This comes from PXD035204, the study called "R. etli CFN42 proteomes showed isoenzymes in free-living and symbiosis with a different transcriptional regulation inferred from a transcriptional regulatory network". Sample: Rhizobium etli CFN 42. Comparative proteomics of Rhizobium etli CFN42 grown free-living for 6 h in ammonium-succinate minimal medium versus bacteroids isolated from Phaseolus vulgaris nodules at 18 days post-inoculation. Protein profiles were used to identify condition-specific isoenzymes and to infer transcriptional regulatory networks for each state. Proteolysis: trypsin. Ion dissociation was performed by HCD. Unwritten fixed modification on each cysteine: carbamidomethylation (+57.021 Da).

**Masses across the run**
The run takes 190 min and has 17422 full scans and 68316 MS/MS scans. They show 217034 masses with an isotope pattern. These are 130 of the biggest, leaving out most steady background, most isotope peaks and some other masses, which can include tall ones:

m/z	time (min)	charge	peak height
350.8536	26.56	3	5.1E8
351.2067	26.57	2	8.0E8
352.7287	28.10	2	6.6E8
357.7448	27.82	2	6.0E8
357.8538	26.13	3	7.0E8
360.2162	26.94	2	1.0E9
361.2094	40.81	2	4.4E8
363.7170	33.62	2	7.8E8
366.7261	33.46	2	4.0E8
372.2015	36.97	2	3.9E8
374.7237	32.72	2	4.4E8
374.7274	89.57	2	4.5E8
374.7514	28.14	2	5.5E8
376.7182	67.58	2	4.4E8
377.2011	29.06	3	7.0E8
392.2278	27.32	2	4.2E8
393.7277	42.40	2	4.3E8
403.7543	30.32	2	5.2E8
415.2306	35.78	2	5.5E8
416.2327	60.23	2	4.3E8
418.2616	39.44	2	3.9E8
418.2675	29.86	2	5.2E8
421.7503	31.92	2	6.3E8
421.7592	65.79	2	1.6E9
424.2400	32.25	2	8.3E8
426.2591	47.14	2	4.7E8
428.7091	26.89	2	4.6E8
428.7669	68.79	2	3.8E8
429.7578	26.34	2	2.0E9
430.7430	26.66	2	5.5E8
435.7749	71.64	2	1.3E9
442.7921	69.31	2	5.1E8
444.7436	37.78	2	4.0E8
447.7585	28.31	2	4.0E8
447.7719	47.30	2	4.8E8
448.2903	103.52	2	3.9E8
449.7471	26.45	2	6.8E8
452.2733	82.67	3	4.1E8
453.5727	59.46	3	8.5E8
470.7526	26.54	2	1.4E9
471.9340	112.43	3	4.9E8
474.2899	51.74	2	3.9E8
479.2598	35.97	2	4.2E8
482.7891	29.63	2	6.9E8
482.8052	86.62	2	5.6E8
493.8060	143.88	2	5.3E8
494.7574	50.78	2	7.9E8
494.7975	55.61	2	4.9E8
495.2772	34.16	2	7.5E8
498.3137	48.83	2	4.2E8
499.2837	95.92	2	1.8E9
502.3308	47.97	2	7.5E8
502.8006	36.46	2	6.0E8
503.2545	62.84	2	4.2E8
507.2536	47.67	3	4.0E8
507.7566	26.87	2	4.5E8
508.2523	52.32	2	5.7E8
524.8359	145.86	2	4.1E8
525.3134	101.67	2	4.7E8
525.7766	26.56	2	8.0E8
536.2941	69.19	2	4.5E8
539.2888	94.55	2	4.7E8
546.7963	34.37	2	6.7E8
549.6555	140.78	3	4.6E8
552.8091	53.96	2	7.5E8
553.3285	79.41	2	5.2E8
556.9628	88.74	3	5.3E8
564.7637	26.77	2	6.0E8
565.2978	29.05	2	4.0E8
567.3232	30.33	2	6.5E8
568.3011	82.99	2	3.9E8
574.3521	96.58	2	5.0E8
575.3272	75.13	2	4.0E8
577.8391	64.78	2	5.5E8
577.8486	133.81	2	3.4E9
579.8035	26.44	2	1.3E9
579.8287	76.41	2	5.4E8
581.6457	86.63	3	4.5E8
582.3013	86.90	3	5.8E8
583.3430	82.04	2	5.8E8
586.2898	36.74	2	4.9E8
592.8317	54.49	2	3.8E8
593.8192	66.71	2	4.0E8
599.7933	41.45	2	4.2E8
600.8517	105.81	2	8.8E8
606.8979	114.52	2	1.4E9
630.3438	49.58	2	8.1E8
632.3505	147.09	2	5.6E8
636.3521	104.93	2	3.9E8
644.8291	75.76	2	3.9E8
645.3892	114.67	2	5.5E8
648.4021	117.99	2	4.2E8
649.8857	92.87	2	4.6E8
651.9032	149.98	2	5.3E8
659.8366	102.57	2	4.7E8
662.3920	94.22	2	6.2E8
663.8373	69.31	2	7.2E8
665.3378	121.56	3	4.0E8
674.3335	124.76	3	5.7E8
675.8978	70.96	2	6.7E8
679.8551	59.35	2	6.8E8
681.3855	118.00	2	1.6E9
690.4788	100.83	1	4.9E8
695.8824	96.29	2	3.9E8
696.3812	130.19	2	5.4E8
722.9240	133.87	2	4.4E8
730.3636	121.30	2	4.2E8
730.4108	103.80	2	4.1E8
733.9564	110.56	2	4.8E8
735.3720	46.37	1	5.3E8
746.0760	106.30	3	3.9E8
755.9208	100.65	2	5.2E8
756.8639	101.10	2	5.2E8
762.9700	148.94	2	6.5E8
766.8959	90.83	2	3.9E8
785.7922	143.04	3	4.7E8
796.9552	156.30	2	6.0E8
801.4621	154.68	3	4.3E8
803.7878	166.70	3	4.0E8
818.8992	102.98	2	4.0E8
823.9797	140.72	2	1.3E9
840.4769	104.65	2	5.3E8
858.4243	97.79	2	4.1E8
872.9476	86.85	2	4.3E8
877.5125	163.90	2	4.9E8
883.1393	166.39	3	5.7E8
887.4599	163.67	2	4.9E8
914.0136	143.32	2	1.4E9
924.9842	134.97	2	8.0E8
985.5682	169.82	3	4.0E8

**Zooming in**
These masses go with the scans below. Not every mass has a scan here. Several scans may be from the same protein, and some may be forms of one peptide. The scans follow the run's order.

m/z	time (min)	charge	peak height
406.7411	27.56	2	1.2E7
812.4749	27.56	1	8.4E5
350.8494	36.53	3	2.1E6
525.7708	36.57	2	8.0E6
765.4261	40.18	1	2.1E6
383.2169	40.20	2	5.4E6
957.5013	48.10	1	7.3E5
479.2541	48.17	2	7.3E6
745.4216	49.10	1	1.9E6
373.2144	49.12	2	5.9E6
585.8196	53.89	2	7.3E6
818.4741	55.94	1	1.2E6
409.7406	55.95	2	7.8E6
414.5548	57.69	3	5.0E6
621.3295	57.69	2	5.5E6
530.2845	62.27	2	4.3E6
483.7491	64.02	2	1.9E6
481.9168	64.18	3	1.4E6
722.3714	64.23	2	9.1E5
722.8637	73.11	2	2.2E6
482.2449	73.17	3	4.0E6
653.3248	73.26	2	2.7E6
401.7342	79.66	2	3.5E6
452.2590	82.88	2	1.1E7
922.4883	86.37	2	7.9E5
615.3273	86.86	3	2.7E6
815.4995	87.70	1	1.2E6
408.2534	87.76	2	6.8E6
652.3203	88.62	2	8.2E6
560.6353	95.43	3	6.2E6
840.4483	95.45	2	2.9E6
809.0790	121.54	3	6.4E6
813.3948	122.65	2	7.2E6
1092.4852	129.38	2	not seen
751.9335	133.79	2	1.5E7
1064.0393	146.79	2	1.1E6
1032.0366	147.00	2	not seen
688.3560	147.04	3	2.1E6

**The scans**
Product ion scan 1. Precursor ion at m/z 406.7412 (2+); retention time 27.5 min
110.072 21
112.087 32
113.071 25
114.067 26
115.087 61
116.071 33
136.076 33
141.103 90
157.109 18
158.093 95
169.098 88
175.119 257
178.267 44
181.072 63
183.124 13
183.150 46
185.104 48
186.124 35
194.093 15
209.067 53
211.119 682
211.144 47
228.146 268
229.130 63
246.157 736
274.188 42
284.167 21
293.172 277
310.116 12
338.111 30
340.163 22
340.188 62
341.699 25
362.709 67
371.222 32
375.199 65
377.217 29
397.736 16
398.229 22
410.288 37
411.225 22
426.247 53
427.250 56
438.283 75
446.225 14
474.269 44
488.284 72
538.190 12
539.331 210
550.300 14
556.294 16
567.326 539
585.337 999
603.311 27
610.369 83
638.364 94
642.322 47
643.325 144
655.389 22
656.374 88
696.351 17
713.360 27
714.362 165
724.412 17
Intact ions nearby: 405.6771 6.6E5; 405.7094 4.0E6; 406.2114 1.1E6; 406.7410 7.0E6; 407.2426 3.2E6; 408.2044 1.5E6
Annotation: {"175.119": "y1", "246.157": "y2", "375.199": "y3", "488.284": "y4", "585.337": "y5", "293.172": "y5^2+", "371.222": "y6^2+", "228.146": "b2", "438.283": "b4", "567.326": "b5", "284.167": "b5^2+", "638.364": "b6", "157.109": "y1-H2O", "158.093": "y1-NH3", "229.130": "y2-NH3", "724.412": "y6-NH3", "362.709": "y6-NH3^2+", "211.119": "b2-NH3", "550.300": "b5-NH3", "410.288": "a4", "539.331": "a5", "610.369": "a6", "397.736": "precursor-H2O^2+", "398.229": "precursor-NH3^2+", "183.150": "internal-PL-CO", "211.144": "internal-PL", "340.188": "internal-PLE", "411.225": "internal-PLEA", "112.087": "imm. R-NH3"}
Proposed peptides:
  ARPLEAR - 99%

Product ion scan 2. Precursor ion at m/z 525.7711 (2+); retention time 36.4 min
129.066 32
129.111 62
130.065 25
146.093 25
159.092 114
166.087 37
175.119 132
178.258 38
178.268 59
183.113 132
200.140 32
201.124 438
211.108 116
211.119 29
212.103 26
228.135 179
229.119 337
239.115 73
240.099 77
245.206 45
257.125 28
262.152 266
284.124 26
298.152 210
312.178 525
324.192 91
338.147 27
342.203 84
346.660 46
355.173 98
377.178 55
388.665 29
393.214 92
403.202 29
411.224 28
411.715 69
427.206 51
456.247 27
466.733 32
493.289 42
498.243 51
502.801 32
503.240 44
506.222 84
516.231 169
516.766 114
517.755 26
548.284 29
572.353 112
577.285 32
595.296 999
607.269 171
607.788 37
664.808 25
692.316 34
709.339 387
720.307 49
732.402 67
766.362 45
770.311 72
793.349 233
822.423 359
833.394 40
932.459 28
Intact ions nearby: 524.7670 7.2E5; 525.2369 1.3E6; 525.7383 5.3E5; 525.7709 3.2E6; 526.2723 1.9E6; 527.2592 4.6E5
Annotation: {"175.119": "y1", "312.178": "y2", "427.206": "y3", "498.243": "y4", "595.296": "y5", "298.152": "y5^2+", "709.339": "y6", "355.173": "y6^2+", "822.423": "y7", "411.715": "y7^2+", "229.119": "b2", "342.203": "b3", "456.247": "b4", "577.285": "y5-H2O", "692.316": "y6-NH3", "346.660": "y6-NH3^2+", "403.202": "y7-NH3^2+", "211.108": "b2-H2O", "324.192": "b3-H2O", "201.124": "a2", "516.766": "precursor-H2O^2+", "200.140": "internal-LN-CO", "212.103": "internal-NP", "228.135": "internal-LN", "284.124": "internal-PAD"}
Proposed peptides:
  EVLNPADHR - 99%

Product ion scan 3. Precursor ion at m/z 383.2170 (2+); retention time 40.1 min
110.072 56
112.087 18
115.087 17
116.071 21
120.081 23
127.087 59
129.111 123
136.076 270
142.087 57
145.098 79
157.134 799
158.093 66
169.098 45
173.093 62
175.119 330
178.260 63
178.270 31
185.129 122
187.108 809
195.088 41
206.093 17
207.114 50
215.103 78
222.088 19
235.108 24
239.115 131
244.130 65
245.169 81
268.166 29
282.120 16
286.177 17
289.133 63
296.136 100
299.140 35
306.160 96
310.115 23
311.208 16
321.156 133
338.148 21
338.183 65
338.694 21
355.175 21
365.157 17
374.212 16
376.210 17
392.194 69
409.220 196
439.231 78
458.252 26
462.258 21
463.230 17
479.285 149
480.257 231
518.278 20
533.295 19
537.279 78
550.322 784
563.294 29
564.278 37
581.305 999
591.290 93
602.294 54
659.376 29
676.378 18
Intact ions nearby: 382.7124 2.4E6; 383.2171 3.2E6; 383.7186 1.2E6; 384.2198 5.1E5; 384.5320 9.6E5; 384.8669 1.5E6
Annotation: {"175.119": "y1", "338.183": "y2", "409.220": "y3", "480.257": "y4", "581.305": "y5", "185.129": "b2", "286.177": "b3", "158.093": "y1-NH3", "321.156": "y2-NH3", "392.194": "y3-NH3", "463.230": "y4-NH3", "563.294": "y5-H2O", "564.278": "y5-NH3", "676.378": "y6-H2O", "338.694": "y6-H2O^2+", "268.166": "b3-H2O", "157.134": "a2", "374.212": "precursor-H2O^2+", "145.098": "internal-TA-CO", "173.093": "internal-TA", "207.114": "internal-AY-CO", "235.108": "internal-AY", "244.130": "internal-TAA", "112.087": "imm. R-NH3", "136.076": "imm. Y"}
Proposed peptides:
  AITAAYR - 99%

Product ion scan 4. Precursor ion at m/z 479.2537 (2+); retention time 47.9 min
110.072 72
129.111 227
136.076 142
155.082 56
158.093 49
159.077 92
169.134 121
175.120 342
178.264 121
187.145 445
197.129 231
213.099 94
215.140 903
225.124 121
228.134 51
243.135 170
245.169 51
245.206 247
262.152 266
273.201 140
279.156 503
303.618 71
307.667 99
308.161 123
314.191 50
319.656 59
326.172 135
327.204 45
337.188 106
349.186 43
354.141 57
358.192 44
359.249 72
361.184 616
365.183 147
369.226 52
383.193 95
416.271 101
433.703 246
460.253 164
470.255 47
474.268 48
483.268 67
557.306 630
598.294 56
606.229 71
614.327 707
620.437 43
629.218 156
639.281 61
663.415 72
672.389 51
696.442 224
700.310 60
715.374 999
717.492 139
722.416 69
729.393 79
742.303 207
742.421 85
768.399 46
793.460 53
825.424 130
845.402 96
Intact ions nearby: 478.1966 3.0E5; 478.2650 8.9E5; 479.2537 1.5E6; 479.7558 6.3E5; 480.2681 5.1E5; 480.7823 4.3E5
Annotation: {"175.120": "y1", "361.184": "y3", "460.253": "y4", "557.306": "y5", "279.156": "y5^2+", "614.327": "y6", "307.667": "y6^2+", "715.374": "y7", "358.192": "y7^2+", "243.135": "b2", "158.093": "y1-NH3", "349.186": "y7-H2O^2+", "225.124": "b2-H2O", "326.172": "b3-H2O", "383.193": "b4-H2O", "215.140": "a2", "155.082": "internal-GP", "159.077": "internal-TG", "169.134": "internal-PV-CO", "197.129": "internal-PV"}
Proposed peptides:
  ELTGPVGER - 95%
Likely interfering peptide: MGGLDNPPR/2 at m/z 478.74, with y3 369.226, y4 483.268, y5 598.294, y7 768.399, y8 825.424

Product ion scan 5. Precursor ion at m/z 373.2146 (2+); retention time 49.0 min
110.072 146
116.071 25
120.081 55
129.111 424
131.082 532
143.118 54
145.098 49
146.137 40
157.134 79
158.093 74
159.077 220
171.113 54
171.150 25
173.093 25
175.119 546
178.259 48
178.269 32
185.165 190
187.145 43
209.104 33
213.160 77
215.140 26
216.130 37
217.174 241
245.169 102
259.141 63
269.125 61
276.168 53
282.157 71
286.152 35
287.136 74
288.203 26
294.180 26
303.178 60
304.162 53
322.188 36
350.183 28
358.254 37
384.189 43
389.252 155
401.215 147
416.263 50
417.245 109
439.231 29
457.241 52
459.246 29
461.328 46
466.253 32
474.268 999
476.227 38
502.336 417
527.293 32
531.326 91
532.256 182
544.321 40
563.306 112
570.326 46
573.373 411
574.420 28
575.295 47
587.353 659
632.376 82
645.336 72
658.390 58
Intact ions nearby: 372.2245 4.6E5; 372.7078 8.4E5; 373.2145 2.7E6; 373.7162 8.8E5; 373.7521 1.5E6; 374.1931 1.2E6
Annotation: {"175.119": "y1", "304.162": "y2", "417.245": "y3", "474.268": "y4", "587.353": "y5", "294.180": "y5^2+", "658.390": "y6", "159.077": "b2", "158.093": "y1-NH3", "286.152": "y2-H2O", "287.136": "y2-NH3", "457.241": "y4-NH3", "570.326": "y5-NH3", "131.082": "a2", "143.118": "internal-LG-CO", "171.113": "internal-LG"}
Proposed peptides:
  SALGLER - 98%

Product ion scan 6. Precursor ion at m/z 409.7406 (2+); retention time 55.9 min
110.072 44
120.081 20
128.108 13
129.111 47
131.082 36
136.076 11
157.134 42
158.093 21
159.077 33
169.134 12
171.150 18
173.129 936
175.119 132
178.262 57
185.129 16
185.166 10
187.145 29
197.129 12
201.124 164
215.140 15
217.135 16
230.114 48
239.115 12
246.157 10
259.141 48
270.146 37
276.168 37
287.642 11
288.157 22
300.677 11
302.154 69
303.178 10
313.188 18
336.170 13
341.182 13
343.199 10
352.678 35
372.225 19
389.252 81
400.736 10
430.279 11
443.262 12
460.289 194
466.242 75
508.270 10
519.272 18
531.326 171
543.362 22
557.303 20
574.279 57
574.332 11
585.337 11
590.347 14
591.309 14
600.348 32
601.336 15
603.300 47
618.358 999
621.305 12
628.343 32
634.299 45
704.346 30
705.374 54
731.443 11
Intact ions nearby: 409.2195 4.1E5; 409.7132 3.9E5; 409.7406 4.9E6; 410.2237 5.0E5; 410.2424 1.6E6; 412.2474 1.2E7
Annotation: {"175.119": "y1", "276.168": "y2", "389.252": "y3", "460.289": "y4", "531.326": "y5", "618.358": "y6", "731.443": "y7", "201.124": "b2", "288.157": "b3", "158.093": "y1-NH3", "259.141": "y2-NH3", "372.225": "y3-NH3", "443.262": "y4-NH3", "600.348": "y6-H2O", "601.336": "y6-NH3", "300.677": "y6-H2O^2+", "270.146": "b3-H2O", "341.182": "b4-H2O", "173.129": "a2", "400.736": "precursor-H2O^2+", "131.082": "internal-SA-CO", "157.134": "internal-AL-CO", "159.077": "internal-SA", "185.129": "internal-AL", "187.145": "internal-LT-CO", "197.129": "internal-LT-H2O", "215.140": "internal-LT", "230.114": "internal-SAA", "343.199": "internal-LSAA"}
Proposed peptides:
  SLSAALTR - 99%

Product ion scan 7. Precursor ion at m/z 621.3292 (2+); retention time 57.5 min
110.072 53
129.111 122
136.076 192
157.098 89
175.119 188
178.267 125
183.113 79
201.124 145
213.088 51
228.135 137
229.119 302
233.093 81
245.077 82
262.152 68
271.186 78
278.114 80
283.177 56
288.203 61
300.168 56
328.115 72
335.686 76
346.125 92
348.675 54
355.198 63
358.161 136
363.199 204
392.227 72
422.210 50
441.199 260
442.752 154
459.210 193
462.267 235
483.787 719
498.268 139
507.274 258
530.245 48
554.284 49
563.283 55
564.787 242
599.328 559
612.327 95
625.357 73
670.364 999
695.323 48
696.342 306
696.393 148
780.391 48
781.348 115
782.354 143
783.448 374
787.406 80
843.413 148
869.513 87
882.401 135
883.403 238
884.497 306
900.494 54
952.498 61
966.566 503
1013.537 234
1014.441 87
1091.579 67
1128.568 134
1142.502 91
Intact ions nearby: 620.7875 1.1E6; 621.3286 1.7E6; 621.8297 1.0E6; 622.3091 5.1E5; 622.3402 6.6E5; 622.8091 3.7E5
Annotation: {"175.119": "y1", "262.152": "y2", "363.199": "y3", "462.267": "y4", "599.328": "y5", "300.168": "y5^2+", "670.364": "y6", "335.686": "y6^2+", "783.448": "y7", "392.227": "y7^2+", "884.497": "y8", "442.752": "y8^2+", "1013.537": "y9", "507.274": "y9^2+", "1128.568": "y10", "564.787": "y10^2+", "229.119": "b2", "358.161": "b3", "459.210": "b4", "780.391": "b7", "498.268": "y9-H2O^2+", "441.199": "b4-H2O", "554.284": "b5-H2O", "201.124": "a2", "612.327": "precursor-H2O^2+", "245.077": "internal-DE", "328.115": "internal-DET-H2O", "346.125": "internal-DET", "110.072": "imm. H"}
Proposed peptides:
  LDETIAHVTSR - 99%
Likely interfering peptide: VGAMTSMASETR/2 at m/z 620.79, with b2 157.098, b3 228.135, y5 563.283, y7 781.348, y8 882.401

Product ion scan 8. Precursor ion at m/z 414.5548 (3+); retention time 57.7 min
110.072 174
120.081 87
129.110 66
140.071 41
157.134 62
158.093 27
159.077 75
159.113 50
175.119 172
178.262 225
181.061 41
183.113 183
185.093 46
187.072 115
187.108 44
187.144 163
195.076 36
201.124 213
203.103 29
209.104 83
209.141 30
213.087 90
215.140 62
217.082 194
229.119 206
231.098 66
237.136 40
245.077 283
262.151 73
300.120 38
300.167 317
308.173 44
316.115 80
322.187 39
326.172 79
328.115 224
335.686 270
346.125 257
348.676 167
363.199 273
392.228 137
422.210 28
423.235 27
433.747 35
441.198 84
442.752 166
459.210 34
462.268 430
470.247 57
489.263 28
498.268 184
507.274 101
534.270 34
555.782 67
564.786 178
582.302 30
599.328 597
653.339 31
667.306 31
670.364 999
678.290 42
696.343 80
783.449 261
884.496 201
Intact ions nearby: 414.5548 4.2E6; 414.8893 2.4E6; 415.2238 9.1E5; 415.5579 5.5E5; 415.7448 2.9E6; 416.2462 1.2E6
Same neutral mass as scan 7, in a different charge state and at about the same time. Shared peaks include scan 7's y6, y6^2+, y7, y7^2+, y8, y8^2+, y9^2+ and y10^2+.
Annotation: {"175.119": "y1", "262.151": "y2", "363.199": "y3", "462.268": "y4", "599.328": "y5", "300.167": "y5^2+", "670.364": "y6", "335.686": "y6^2+", "783.449": "y7", "392.228": "y7^2+", "884.496": "y8", "442.752": "y8^2+", "507.274": "y9^2+", "564.786": "y10^2+", "229.119": "b2", "459.210": "b4", "534.270": "b10^2+", "158.093": "y1-NH3", "582.302": "y5-NH3", "653.339": "y6-NH3", "433.747": "y8-H2O^2+", "498.268": "y9-H2O^2+", "555.782": "y10-H2O^2+", "441.198": "b4-H2O", "201.124": "a2", "187.144": "internal-TI-CO", "203.103": "internal-ET-CO", "209.104": "internal-AH", "209.141": "internal-HV-CO", "213.087": "internal-ET-H2O", "215.140": "internal-TI", "217.082": "internal-DE-CO", "231.098": "internal-ET", "237.136": "internal-HV", "245.077": "internal-DE", "308.173": "internal-AHV", "322.187": "internal-IAH", "328.115": "internal-DET-H2O", "346.125": "internal-DET", "423.235": "internal-TIAH", "110.072": "imm. H"}
Proposed peptides:
  LDETIAHVTSR - 99%

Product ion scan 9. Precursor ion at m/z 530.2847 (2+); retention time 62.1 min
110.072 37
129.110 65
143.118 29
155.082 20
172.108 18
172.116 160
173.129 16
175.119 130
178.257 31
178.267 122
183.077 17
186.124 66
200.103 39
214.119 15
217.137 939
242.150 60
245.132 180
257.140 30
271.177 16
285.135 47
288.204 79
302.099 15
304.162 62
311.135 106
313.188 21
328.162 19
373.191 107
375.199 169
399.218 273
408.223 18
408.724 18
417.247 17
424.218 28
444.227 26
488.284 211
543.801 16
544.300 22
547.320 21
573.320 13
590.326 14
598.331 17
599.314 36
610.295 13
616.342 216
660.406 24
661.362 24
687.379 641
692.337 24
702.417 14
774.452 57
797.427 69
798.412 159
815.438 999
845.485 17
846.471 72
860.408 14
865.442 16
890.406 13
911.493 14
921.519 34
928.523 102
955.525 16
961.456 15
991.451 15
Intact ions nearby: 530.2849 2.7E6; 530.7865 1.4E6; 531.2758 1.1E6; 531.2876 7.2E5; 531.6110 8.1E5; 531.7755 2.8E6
Annotation: {"175.119": "y1", "304.162": "y2", "375.199": "y3", "488.284": "y4", "616.342": "y5", "687.379": "y6", "815.438": "y7", "408.223": "y7^2+", "928.523": "y8", "245.132": "b2", "373.191": "b3", "444.227": "b4", "598.331": "y5-H2O", "599.314": "y5-NH3", "797.427": "y7-H2O", "798.412": "y7-NH3", "399.218": "y7-H2O^2+", "911.493": "y8-NH3", "217.137": "a2", "172.108": "internal-QA-CO", "200.103": "internal-QA", "242.150": "internal-IQ", "313.188": "internal-IQA", "328.162": "internal-QAQ", "408.724": "y7^2+ M+1"}
Proposed peptides:
  MIQAQLAER - 99%
Likely interfering peptide: HFLATLSNR/2 at m/z 529.79, with b2 285.135, y5 590.326, y6 661.362, y7 774.452, y8 921.519

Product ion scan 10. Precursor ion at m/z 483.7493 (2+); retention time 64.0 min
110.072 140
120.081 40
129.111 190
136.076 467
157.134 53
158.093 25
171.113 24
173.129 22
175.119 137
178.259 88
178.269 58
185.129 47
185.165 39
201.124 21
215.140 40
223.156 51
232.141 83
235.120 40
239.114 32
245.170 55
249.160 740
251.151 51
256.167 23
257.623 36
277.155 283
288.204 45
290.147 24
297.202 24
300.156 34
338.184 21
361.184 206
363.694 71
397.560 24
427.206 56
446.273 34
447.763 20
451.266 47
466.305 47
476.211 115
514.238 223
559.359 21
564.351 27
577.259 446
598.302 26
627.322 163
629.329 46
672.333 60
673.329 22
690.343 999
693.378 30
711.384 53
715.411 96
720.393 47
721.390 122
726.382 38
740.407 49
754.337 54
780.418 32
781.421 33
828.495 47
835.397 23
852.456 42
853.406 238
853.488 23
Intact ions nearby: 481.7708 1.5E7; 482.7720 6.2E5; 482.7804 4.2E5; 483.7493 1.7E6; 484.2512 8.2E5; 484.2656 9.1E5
Annotation: {"175.119": "y1", "232.141": "y2", "361.184": "y3", "476.211": "y4", "577.259": "y5", "690.343": "y6", "853.406": "y7", "427.206": "y7^2+", "277.155": "b2", "158.093": "y1-NH3", "672.333": "y6-H2O", "835.397": "y7-H2O", "249.160": "a2", "215.140": "internal-LT", "136.076": "imm. Y"}
Proposed peptides:
  LYLTDEGR - 99%

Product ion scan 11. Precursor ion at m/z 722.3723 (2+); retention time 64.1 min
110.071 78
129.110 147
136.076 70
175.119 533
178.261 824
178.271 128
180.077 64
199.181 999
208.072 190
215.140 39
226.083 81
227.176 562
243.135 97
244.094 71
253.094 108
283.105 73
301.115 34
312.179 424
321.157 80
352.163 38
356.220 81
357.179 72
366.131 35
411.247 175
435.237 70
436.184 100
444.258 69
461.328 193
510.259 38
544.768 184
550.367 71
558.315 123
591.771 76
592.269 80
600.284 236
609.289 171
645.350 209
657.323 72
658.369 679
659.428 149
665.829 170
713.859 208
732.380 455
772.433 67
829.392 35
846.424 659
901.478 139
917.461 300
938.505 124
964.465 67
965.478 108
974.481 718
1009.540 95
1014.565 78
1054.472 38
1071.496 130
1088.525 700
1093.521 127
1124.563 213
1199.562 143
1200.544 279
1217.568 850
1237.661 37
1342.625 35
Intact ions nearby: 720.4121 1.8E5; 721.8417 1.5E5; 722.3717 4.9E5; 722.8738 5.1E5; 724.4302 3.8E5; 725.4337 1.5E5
Annotation: {"175.119": "y1", "312.179": "y2", "411.247": "y3", "558.315": "y4", "645.350": "y5", "732.380": "y6", "846.424": "y7", "917.461": "y8", "974.481": "y9", "1088.525": "y10", "544.768": "y10^2+", "1217.568": "y11", "609.289": "y11^2+", "665.829": "y12^2+", "227.176": "b2", "356.220": "b3", "829.392": "y7-NH3", "1071.496": "y10-NH3", "1199.562": "y11-H2O", "1200.544": "y11-NH3", "600.284": "y11-H2O^2+", "657.323": "y12-NH3^2+", "510.259": "b5-NH3", "199.181": "a2", "713.859": "precursor-NH3^2+", "215.140": "internal-LE-CO", "226.083": "internal-EN-H2O", "243.135": "internal-LE", "244.094": "internal-EN", "283.105": "internal-ENG-H2O", "301.115": "internal-ENG", "357.179": "internal-LEN", "436.184": "internal-NSSF", "110.071": "imm. H"}
Proposed peptides:
  LLENGANSSFVHR - 99%

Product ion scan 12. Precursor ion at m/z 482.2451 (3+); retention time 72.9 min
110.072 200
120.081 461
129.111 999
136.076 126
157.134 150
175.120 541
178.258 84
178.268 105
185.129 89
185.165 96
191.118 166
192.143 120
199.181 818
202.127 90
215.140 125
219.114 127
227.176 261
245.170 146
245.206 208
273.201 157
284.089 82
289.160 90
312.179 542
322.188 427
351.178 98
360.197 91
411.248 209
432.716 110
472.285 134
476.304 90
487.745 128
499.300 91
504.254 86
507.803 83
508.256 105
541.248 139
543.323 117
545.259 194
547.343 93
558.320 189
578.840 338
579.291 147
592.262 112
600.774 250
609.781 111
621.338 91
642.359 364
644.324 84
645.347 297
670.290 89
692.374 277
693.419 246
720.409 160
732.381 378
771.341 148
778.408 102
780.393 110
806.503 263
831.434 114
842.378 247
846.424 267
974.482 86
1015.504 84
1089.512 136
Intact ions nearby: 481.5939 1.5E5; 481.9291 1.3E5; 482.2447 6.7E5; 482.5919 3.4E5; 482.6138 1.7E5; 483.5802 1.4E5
Against scan 11, the neutral mass is about 0.98 Da heavier. Recurring here: that scan's y1, y2, y3, y4, y5, y6, y7 and y9. Shifted by that mass, divided by the ion's charge: that scan's y10 to 1089.512, y10^2+ to 545.259, y11^2+ to 609.781.
Annotation: {"175.120": "y1", "312.179": "y2", "411.248": "y3", "558.320": "y4", "645.347": "y5", "732.381": "y6", "846.424": "y7", "974.482": "y9", "487.745": "y9^2+", "1089.512": "y10", "545.259": "y10^2+", "609.781": "y11^2+", "227.176": "b2", "600.774": "y11-H2O^2+", "199.181": "a2", "110.072": "imm. H", "120.081": "imm. F"}
Proposed peptides:
  LLEN(deam)GANSSFVHR - 99%

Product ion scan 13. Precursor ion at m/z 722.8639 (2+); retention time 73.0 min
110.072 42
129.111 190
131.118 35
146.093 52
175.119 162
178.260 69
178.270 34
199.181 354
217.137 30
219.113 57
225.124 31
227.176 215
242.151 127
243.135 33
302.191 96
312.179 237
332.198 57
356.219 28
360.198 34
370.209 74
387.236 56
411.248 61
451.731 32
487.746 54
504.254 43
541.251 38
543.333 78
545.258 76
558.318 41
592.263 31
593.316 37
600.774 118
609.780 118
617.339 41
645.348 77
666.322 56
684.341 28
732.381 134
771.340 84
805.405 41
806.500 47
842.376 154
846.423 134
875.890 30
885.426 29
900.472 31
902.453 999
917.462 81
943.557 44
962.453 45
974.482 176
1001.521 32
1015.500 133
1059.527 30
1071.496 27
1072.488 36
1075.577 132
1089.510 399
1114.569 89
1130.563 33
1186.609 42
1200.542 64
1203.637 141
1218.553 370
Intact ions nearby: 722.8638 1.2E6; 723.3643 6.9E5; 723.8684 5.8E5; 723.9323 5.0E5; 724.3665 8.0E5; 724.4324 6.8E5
The same neutral mass as scan 12, at another charge and at about the same time. The peaks in common include that scan's y5, y6, y7, y9, y9^2+, y10, y10^2+ and y11^2+.
Annotation: {"175.119": "y1", "312.179": "y2", "411.248": "y3", "558.318": "y4", "645.348": "y5", "732.381": "y6", "846.423": "y7", "917.462": "y8", "974.482": "y9", "487.746": "y9^2+", "1089.510": "y10", "545.258": "y10^2+", "1218.553": "y11", "609.780": "y11^2+", "666.322": "y12^2+", "227.176": "b2", "356.219": "b3", "1071.496": "y10-H2O", "1072.488": "y10-NH3", "1200.542": "y11-H2O", "600.774": "y11-H2O^2+", "199.181": "a2", "225.124": "internal-LE-H2O", "243.135": "internal-LE", "110.072": "imm. H"}
Proposed peptides:
  LLEN(deam)GANSSFVHR - 99%

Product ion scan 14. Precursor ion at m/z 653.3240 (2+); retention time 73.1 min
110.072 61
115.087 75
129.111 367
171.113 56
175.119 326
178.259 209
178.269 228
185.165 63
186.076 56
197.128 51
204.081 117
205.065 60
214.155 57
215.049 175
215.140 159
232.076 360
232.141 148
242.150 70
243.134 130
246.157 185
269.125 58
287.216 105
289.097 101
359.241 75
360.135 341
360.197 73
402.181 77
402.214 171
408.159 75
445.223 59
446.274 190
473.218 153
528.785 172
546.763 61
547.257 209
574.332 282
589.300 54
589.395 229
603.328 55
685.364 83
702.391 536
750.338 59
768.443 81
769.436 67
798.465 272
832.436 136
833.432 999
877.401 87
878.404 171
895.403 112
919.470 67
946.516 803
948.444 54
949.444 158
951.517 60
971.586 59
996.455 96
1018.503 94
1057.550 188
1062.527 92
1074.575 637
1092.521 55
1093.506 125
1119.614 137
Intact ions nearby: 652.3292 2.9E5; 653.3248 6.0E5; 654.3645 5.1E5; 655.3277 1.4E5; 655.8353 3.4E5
Annotation: {"175.119": "y1", "246.157": "y2", "359.241": "y3", "446.274": "y4", "574.332": "y5", "702.391": "y6", "833.432": "y7", "946.516": "y8", "1074.575": "y9", "232.076": "b2", "360.135": "b3", "473.218": "b4", "685.364": "y6-NH3", "1057.550": "y9-NH3", "528.785": "y9-H2O^2+", "204.081": "a2", "445.223": "a4", "214.155": "internal-QL-CO", "242.150": "internal-QL", "289.097": "internal-CQ", "402.181": "internal-CQL"}
Proposed peptides:
  ACQLMQQSLAR - 99%

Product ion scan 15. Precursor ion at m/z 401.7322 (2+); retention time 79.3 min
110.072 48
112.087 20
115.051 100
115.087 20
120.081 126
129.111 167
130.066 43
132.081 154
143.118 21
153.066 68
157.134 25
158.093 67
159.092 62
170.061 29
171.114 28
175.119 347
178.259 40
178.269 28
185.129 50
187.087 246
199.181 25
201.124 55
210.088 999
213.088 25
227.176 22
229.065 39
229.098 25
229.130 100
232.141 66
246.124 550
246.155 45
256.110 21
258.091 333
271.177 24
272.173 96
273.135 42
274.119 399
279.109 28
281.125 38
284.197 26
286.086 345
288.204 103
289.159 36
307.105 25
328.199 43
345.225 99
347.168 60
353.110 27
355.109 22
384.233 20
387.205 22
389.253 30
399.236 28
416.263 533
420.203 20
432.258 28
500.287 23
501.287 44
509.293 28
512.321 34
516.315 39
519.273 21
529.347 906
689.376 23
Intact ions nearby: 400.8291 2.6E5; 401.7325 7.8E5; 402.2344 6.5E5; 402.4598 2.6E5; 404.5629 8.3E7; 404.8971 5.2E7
Annotation: {"175.119": "y1", "246.155": "y2", "345.225": "y3", "416.263": "y4", "529.347": "y5", "274.119": "b2", "387.205": "b3", "158.093": "y1-NH3", "229.130": "y2-NH3", "328.199": "y3-NH3", "399.236": "y4-NH3", "512.321": "y5-NH3", "256.110": "b2-H2O", "246.124": "a2", "143.118": "internal-AV-CO", "157.134": "internal-IA-CO", "171.114": "internal-AV", "185.129": "internal-IA", "284.197": "internal-IAV", "112.087": "imm. R-NH3", "159.092": "imm. W"}
Proposed peptides:
  SWIAVAR - 90%

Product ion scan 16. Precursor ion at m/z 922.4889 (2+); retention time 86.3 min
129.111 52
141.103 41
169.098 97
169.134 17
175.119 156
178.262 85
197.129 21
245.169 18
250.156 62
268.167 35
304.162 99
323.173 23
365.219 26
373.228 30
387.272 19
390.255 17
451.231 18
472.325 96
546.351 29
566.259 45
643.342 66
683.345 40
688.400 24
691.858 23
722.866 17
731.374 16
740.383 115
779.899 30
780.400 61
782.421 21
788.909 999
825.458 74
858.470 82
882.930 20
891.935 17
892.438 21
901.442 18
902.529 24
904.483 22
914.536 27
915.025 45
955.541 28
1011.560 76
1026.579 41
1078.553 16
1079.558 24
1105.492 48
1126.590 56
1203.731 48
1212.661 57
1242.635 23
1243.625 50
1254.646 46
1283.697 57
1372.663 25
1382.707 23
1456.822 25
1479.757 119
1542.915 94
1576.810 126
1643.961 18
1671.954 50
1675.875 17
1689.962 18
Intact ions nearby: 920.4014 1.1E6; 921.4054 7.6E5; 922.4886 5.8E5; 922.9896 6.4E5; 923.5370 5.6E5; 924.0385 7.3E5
Annotation: {"175.119": "y1", "472.325": "y4", "688.400": "y6", "825.458": "y7", "1011.560": "y9", "1126.590": "y10", "1254.646": "y11", "1382.707": "y12", "691.858": "y12^2+", "1479.757": "y13", "740.383": "y13^2+", "1576.810": "y14", "788.909": "y14^2+", "1675.875": "y15", "169.098": "b2", "268.167": "b3", "365.219": "b4", "1372.663": "b13", "683.345": "y12-NH3^2+", "731.374": "y13-H2O^2+", "779.899": "y14-H2O^2+", "780.400": "y14-NH3^2+", "250.156": "b3-H2O", "141.103": "a2", "169.134": "internal-PV-CO", "197.129": "internal-PV", "323.173": "internal-PPQ", "451.231": "internal-PPQQ", "566.259": "internal-PPQQD"}
Proposed peptides:
  APVPPQQDSVHTDLALR - 99%

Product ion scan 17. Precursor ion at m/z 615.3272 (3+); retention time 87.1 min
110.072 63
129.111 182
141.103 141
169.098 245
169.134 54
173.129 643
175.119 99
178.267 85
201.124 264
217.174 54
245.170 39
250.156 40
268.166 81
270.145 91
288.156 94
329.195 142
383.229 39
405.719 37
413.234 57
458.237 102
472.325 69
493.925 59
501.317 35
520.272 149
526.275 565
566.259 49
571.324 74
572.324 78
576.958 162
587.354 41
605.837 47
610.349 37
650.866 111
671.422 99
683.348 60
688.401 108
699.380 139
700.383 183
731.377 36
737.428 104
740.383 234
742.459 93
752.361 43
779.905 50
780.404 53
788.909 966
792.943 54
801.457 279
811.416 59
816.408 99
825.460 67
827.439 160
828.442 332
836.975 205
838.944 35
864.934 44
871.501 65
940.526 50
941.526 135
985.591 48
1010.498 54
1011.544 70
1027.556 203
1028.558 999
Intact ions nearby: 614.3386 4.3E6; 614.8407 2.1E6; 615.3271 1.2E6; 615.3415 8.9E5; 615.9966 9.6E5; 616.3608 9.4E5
Same neutral mass as scan 16, at another charge. The peaks in common include scan 16's b2, b3, y1, y4, y6, y7, y13^2+ and y14^2+.
Annotation: {"175.119": "y1", "472.325": "y4", "587.354": "y5", "688.401": "y6", "825.460": "y7", "413.234": "y7^2+", "740.383": "y13^2+", "788.909": "y14^2+", "526.275": "y14^3+", "169.098": "b2", "268.166": "b3", "683.348": "y12-NH3^2+", "731.377": "y13-H2O^2+", "779.905": "y14-H2O^2+", "780.404": "y14-NH3^2+", "250.156": "b3-H2O", "572.324": "b6-H2O", "700.383": "b7-H2O", "141.103": "a2", "566.259": "internal-PPQQD", "110.072": "imm. H"}
Proposed peptides:
  APVPPQQDSVHTDLALR - 99%

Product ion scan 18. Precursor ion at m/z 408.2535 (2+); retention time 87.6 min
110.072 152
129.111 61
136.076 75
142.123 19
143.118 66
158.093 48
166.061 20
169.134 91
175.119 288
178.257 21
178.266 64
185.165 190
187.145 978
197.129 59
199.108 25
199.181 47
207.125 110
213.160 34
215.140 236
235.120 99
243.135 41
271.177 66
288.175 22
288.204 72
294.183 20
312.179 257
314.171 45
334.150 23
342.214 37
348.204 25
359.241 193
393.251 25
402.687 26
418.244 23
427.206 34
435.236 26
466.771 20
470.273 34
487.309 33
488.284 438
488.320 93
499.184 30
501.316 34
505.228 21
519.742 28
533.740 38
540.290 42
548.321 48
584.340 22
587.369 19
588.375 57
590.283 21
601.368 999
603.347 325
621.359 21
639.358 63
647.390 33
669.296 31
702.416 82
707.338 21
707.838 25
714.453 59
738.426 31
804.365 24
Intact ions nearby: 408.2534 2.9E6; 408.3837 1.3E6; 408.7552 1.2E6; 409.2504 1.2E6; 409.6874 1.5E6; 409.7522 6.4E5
Annotation: {"175.119": "y1", "288.204": "y2", "359.241": "y3", "488.284": "y4", "601.368": "y5", "714.453": "y6", "215.140": "b2", "158.093": "y1-NH3", "271.177": "y2-NH3", "342.214": "y3-NH3", "470.273": "y4-H2O", "584.340": "y5-NH3", "197.129": "b2-H2O", "187.145": "a2", "243.135": "internal-IE", "314.171": "internal-IEA"}
Proposed peptides:
  TLIEALR - 95%

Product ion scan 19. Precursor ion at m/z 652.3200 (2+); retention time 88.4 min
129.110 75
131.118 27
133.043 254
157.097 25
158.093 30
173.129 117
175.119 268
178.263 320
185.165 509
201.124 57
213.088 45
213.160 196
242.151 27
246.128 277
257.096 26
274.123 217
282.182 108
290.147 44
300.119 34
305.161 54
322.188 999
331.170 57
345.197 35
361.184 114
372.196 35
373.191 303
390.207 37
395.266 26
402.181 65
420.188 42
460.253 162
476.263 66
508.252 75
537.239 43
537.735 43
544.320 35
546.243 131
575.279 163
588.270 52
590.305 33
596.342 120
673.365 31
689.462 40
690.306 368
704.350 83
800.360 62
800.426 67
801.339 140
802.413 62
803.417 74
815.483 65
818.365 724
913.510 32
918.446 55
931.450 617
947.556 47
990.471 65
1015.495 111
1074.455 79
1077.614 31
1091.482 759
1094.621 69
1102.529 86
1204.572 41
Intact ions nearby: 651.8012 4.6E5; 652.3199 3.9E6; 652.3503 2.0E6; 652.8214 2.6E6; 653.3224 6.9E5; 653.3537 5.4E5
Annotation: {"175.119": "y1", "290.147": "y2", "361.184": "y3", "460.253": "y4", "575.279": "y5", "690.306": "y6", "818.365": "y7", "931.450": "y8", "1091.482": "y9", "546.243": "y9^2+", "1204.572": "y10", "213.160": "b2", "373.191": "b3", "158.093": "y1-NH3", "800.360": "y7-H2O", "801.339": "y7-NH3", "1074.455": "y9-NH3", "537.239": "y9-H2O^2+", "537.735": "y9-NH3^2+", "185.165": "a2", "345.197": "a3", "242.151": "internal-LQ", "246.128": "internal-LC-CO", "274.123": "internal-LC", "402.181": "internal-CLQ", "133.043": "imm. C(cam)"}
Proposed peptides:
  VLCLQDDVADR - 99%

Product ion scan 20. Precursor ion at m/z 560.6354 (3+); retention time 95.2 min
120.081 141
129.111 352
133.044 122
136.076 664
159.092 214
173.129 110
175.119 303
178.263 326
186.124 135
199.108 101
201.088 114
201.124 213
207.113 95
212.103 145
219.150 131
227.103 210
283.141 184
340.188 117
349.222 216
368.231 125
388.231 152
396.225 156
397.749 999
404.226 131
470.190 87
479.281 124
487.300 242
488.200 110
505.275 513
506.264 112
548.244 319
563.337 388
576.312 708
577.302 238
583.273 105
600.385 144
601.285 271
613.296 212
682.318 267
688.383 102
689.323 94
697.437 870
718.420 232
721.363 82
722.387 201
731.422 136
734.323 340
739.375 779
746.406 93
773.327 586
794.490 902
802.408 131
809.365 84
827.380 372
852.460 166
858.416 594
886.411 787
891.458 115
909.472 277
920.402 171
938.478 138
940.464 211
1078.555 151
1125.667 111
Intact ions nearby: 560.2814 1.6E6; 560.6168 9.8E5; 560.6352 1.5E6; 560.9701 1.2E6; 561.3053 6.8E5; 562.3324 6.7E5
Annotation: {"175.119": "y1", "388.231": "y4", "487.300": "y5", "600.385": "y6", "697.437": "y7", "349.222": "y7^2+", "794.490": "y8", "397.749": "y8^2+", "613.296": "b5", "773.327": "b6", "886.411": "b7", "858.416": "a7", "133.044": "imm. C(cam)"}
Proposed peptides:
  RPETECLPPLVAAAR - 99%
Likely interfering peptide: LSAEAEPEIYATTQR/3 at m/z 560.28, with b2 201.124, y3 404.226, y4 505.275, y5 576.312, b6 601.285, y6 739.375, b8 827.380, y7 852.460, b9 940.464, y9 1078.555

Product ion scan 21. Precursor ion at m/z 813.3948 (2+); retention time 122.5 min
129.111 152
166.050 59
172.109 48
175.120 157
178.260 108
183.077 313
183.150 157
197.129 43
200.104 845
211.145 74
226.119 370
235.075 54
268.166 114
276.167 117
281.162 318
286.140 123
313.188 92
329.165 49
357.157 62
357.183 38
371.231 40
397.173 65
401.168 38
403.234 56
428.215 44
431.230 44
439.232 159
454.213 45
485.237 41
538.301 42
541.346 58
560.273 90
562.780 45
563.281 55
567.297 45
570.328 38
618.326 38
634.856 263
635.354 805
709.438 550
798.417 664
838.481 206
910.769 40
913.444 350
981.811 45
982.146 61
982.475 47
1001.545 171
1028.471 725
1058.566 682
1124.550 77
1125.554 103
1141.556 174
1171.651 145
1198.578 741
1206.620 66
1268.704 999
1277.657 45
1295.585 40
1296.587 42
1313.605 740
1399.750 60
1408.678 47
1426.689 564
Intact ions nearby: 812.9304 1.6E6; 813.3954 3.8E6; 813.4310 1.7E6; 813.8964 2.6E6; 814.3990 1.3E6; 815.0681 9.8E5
Annotation: {"175.120": "y1", "276.167": "y2", "439.232": "y3", "538.301": "y4", "635.354": "y5", "798.417": "y6", "913.444": "y7", "1028.471": "y8", "1141.556": "y9", "1198.578": "y10", "1313.605": "y11", "1426.689": "y12", "200.104": "b2", "313.188": "b3", "428.215": "b4", "485.237": "b5", "618.326": "y5-NH3", "1295.585": "y11-H2O", "1296.587": "y11-NH3", "1408.678": "y12-H2O", "183.077": "b2-NH3", "172.109": "a2", "197.129": "internal-PV", "286.140": "internal-LDG", "401.168": "internal-DGLD"}
Proposed peptides:
  AQLDGLDDYPVYTR - 99%

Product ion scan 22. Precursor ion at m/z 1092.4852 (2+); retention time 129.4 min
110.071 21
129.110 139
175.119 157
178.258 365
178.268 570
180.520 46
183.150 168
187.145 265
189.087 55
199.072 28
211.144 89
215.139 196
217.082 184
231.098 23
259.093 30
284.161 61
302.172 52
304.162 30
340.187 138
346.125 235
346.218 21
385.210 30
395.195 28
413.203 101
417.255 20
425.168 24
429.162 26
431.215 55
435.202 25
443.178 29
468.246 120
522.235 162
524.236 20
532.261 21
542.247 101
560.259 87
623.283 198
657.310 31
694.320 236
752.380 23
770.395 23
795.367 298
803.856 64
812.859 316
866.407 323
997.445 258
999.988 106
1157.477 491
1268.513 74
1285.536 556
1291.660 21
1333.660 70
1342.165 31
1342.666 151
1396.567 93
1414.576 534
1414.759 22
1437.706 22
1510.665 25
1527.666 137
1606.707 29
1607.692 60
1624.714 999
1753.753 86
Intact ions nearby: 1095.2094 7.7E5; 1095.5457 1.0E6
Annotation: {"175.119": "y1", "304.162": "y2", "435.202": "y3", "522.235": "y4", "623.283": "y5", "694.320": "y6", "795.367": "y7", "866.407": "y8", "997.445": "y9", "1157.477": "y10", "1285.536": "y11", "1414.576": "y12", "1527.666": "y13", "1624.714": "y14", "812.859": "y14^2+", "1753.753": "y15", "215.139": "b2", "302.172": "b3", "431.215": "b4", "560.259": "b5", "657.310": "b6", "770.395": "b7", "1268.513": "y11-NH3", "1396.567": "y12-H2O", "1606.707": "y14-H2O", "1607.692": "y14-NH3", "803.856": "y14-H2O^2+", "284.161": "b3-H2O", "413.203": "b4-H2O", "542.247": "b5-H2O", "752.380": "b7-H2O", "187.145": "a2", "532.261": "a5", "183.150": "internal-PI-CO", "189.087": "internal-TS", "199.072": "internal-SE-H2O", "211.144": "internal-PI", "217.082": "internal-SE", "231.098": "internal-EE-CO", "259.093": "internal-EE", "340.187": "internal-EPI", "346.125": "internal-SEE", "443.178": "internal-SEEP", "468.246": "internal-PIEQ"}
Proposed peptides:
  TLSEEPIEQCMATATSMER - 99%

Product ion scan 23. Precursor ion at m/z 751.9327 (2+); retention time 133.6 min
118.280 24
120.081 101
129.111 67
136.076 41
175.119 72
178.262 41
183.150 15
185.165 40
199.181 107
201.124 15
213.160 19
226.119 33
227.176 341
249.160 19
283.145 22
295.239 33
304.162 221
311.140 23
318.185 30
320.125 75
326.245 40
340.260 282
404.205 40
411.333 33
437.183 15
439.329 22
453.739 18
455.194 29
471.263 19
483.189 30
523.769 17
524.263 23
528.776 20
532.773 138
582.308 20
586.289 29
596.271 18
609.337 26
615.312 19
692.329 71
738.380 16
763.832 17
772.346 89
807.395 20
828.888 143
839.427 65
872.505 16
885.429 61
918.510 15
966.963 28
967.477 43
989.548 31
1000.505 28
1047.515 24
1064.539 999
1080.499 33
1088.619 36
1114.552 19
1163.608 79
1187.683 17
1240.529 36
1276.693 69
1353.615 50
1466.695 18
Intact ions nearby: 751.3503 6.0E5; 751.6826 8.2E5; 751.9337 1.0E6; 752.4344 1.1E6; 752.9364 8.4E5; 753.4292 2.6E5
Annotation: {"175.119": "y1", "609.337": "y5", "738.380": "y6", "839.427": "y7", "1064.539": "y9", "532.773": "y9^2+", "1163.608": "y10", "582.308": "y10^2+", "1276.693": "y11", "227.176": "b2", "340.260": "b3", "439.329": "b4", "1047.515": "y9-NH3", "523.769": "y9-H2O^2+", "524.263": "y9-NH3^2+", "199.181": "a2", "411.333": "a4", "185.165": "internal-LV-CO", "213.160": "internal-LV", "226.119": "internal-PQ", "326.245": "internal-LLV", "136.076": "imm. Y"}
Proposed peptides:
  ILLVPQTETGLYR - 99%

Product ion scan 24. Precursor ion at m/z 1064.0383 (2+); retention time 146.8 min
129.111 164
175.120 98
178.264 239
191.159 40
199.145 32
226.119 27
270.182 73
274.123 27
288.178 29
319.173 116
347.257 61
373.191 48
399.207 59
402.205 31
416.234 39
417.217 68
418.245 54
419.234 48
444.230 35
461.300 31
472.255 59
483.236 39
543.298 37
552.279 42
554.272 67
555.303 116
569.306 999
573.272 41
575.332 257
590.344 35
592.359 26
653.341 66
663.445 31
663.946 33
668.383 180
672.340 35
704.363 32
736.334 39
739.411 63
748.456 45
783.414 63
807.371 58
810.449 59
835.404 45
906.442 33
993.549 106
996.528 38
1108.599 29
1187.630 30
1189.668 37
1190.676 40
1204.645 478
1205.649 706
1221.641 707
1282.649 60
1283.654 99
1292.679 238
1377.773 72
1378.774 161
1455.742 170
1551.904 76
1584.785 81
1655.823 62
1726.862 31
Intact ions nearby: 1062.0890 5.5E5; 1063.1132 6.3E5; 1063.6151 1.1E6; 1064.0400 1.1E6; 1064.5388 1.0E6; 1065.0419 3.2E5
Annotation: {"175.120": "y1", "569.306": "y5", "739.411": "y7", "810.449": "y8", "996.528": "y9", "1221.641": "y11", "1292.679": "y12", "1455.742": "y13", "1584.785": "y14", "1726.862": "y16", "199.145": "b2", "270.182": "b3", "472.255": "b5", "543.298": "b6", "672.340": "b7", "835.404": "b8", "906.442": "b9", "1655.823": "b16", "552.279": "y5-NH3", "226.119": "internal-PQ", "274.123": "internal-AMA", "373.191": "internal-VAMA", "483.236": "internal-APQW", "554.272": "internal-PQWAA", "653.341": "internal-PQWAAV"}
Proposed peptides:
  VVAMAAEYAPQWAAVPPAER - 99%

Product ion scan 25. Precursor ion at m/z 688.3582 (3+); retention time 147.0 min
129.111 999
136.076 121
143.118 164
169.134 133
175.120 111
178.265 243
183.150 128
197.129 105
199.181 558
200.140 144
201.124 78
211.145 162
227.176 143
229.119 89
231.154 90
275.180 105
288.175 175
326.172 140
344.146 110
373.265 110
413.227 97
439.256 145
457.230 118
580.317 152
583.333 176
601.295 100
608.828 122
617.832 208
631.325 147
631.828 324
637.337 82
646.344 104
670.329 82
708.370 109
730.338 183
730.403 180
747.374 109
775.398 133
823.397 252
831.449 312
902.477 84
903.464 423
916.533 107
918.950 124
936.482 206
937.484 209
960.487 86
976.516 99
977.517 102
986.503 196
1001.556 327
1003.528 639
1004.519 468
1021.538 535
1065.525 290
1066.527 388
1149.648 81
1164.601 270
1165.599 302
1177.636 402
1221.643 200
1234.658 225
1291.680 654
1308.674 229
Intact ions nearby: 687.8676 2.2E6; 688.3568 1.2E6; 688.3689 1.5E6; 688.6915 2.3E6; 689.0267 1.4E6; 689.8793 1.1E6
Annotation: {"175.120": "y1", "413.227": "y3", "583.333": "y5", "730.403": "y6", "831.449": "y7", "1001.556": "y9", "1221.643": "y11", "1308.674": "y12", "747.374": "y14^2+", "918.950": "y17^2+", "227.176": "b2", "457.230": "b4", "199.181": "a2", "344.146": "internal-IDD", "136.076": "imm. Y"}
Proposed peptides:
  LIDDINASGYGLTFGLHTR - 99%
Likely interfering peptide: LPVEIDVASEFR/2 at m/z 687.87, with b2 211.145, b4 439.256, y6 708.370, y7 823.397, y8 936.482, y9 1065.525, y10 1164.601

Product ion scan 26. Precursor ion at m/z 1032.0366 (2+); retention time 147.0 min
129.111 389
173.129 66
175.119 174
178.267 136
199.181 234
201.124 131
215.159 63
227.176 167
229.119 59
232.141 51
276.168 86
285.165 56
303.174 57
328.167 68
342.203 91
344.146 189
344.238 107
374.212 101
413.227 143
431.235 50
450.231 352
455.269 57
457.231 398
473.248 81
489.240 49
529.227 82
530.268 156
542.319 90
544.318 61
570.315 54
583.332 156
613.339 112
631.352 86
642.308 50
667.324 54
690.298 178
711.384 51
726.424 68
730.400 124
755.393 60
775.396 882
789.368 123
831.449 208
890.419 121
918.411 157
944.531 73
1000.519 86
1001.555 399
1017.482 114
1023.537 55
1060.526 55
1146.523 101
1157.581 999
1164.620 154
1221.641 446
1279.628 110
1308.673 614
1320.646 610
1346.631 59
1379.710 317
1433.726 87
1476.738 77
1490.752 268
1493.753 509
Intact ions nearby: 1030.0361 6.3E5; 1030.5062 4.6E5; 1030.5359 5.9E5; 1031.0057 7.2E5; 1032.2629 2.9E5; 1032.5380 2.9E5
The same neutral mass as scan 25, in a different charge state and at about the same time. Recurring here: scan 25's y1, y3, y5, y6, y7, y9, y11 and y12.
Annotation: {"175.119": "y1", "276.168": "y2", "413.227": "y3", "583.332": "y5", "730.400": "y6", "831.449": "y7", "944.531": "y8", "1001.555": "y9", "1164.620": "y10", "1221.641": "y11", "1308.673": "y12", "1379.710": "y13", "1493.753": "y14", "227.176": "b2", "342.203": "b3", "457.231": "b4", "570.315": "b5", "755.393": "b7", "1476.738": "y14-NH3", "199.181": "a2", "542.319": "a5", "201.124": "internal-ID-CO", "229.119": "internal-ID", "344.146": "internal-IDD"}
Proposed peptides:
  LIDDINASGYGLTFGLHTR - 99%

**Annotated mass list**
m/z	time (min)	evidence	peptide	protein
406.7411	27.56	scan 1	ARPLEAR	putA
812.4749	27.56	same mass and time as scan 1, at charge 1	ARPLEAR	putA
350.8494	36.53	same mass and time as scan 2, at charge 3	EVLNPADHR	putA
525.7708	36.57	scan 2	EVLNPADHR	putA
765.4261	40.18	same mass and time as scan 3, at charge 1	AITAAYR	putA
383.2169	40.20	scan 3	AITAAYR	putA
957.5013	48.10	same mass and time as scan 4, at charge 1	ELTGPVGER	putA
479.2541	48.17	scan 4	ELTGPVGER	putA
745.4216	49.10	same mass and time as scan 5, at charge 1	SALGLER	putA
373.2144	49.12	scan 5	SALGLER	putA
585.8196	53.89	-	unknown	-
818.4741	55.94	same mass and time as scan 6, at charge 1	SLSAALTR	putA
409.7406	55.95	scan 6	SLSAALTR	putA
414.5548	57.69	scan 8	LDETIAHVTSR	putA
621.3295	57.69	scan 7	LDETIAHVTSR	putA
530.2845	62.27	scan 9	MIQAQLAER	putA
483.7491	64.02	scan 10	LYLTDEGR	Probable transcriptional regulator protein, MarR family (Q2K7L7)
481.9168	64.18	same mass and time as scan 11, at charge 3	LLENGANSSFVHR	putA
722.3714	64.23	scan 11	LLENGANSSFVHR	putA
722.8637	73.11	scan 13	LLEN(deam)GANSSFVHR	putA
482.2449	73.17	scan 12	LLEN(deam)GANSSFVHR	putA
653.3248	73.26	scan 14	ACQLMQQSLAR	Probable transcriptional regulator protein, MarR family (Q2K7L7)
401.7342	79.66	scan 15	SWIAVAR	Probable transcriptional regulator protein, MarR family (Q2K7L7)
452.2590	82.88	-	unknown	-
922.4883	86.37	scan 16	APVPPQQDSVHTDLALR	putA
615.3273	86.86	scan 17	APVPPQQDSVHTDLALR	putA
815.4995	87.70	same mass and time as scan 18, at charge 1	TLIEALR	putA
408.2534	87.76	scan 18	TLIEALR	putA
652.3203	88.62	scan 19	VLCLQDDVADR	putA
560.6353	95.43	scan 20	RPETECLPPLVAAAR	putA
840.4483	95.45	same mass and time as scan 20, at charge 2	RPETECLPPLVAAAR	putA
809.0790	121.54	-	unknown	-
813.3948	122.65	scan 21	AQLDGLDDYPVYTR	putA
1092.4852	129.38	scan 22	TLSEEPIEQCMATATSMER	Probable transcriptional regulator protein, MarR family (Q2K7L7)
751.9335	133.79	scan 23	ILLVPQTETGLYR	putA
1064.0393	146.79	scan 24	VVAMAAEYAPQWAAVPPAER	putA
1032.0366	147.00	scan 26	LIDDINASGYGLTFGLHTR	putA
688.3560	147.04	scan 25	LIDDINASGYGLTFGLHTR	putA

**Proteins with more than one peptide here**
- Scans 1, 2, 3, 4, 5, 6, 7, 8, 9, 11, 12, 13, 16, 17, 18, 19, 20, 21, 23, 24, 25 and 26: 17 peptides of Bifunctional protein PutA (putA, Q2JYR2). These scans cover residues 36-57, 72-78, 165-172, 210-216, 383-396, 492-504, 593-601, 618-637, 791-799, 851-861, 961-990, 1037-1053, 1078-1093 and 1104-1116 of its 1235 residues.
- Scans 10, 14, 15 and 22: 4 peptides of Probable transcriptional regulator protein, MarR family (RHE_CH02389, Q2K7L7). These scans cover residues 16-33, 100-107 and 124-142 of its 155 residues.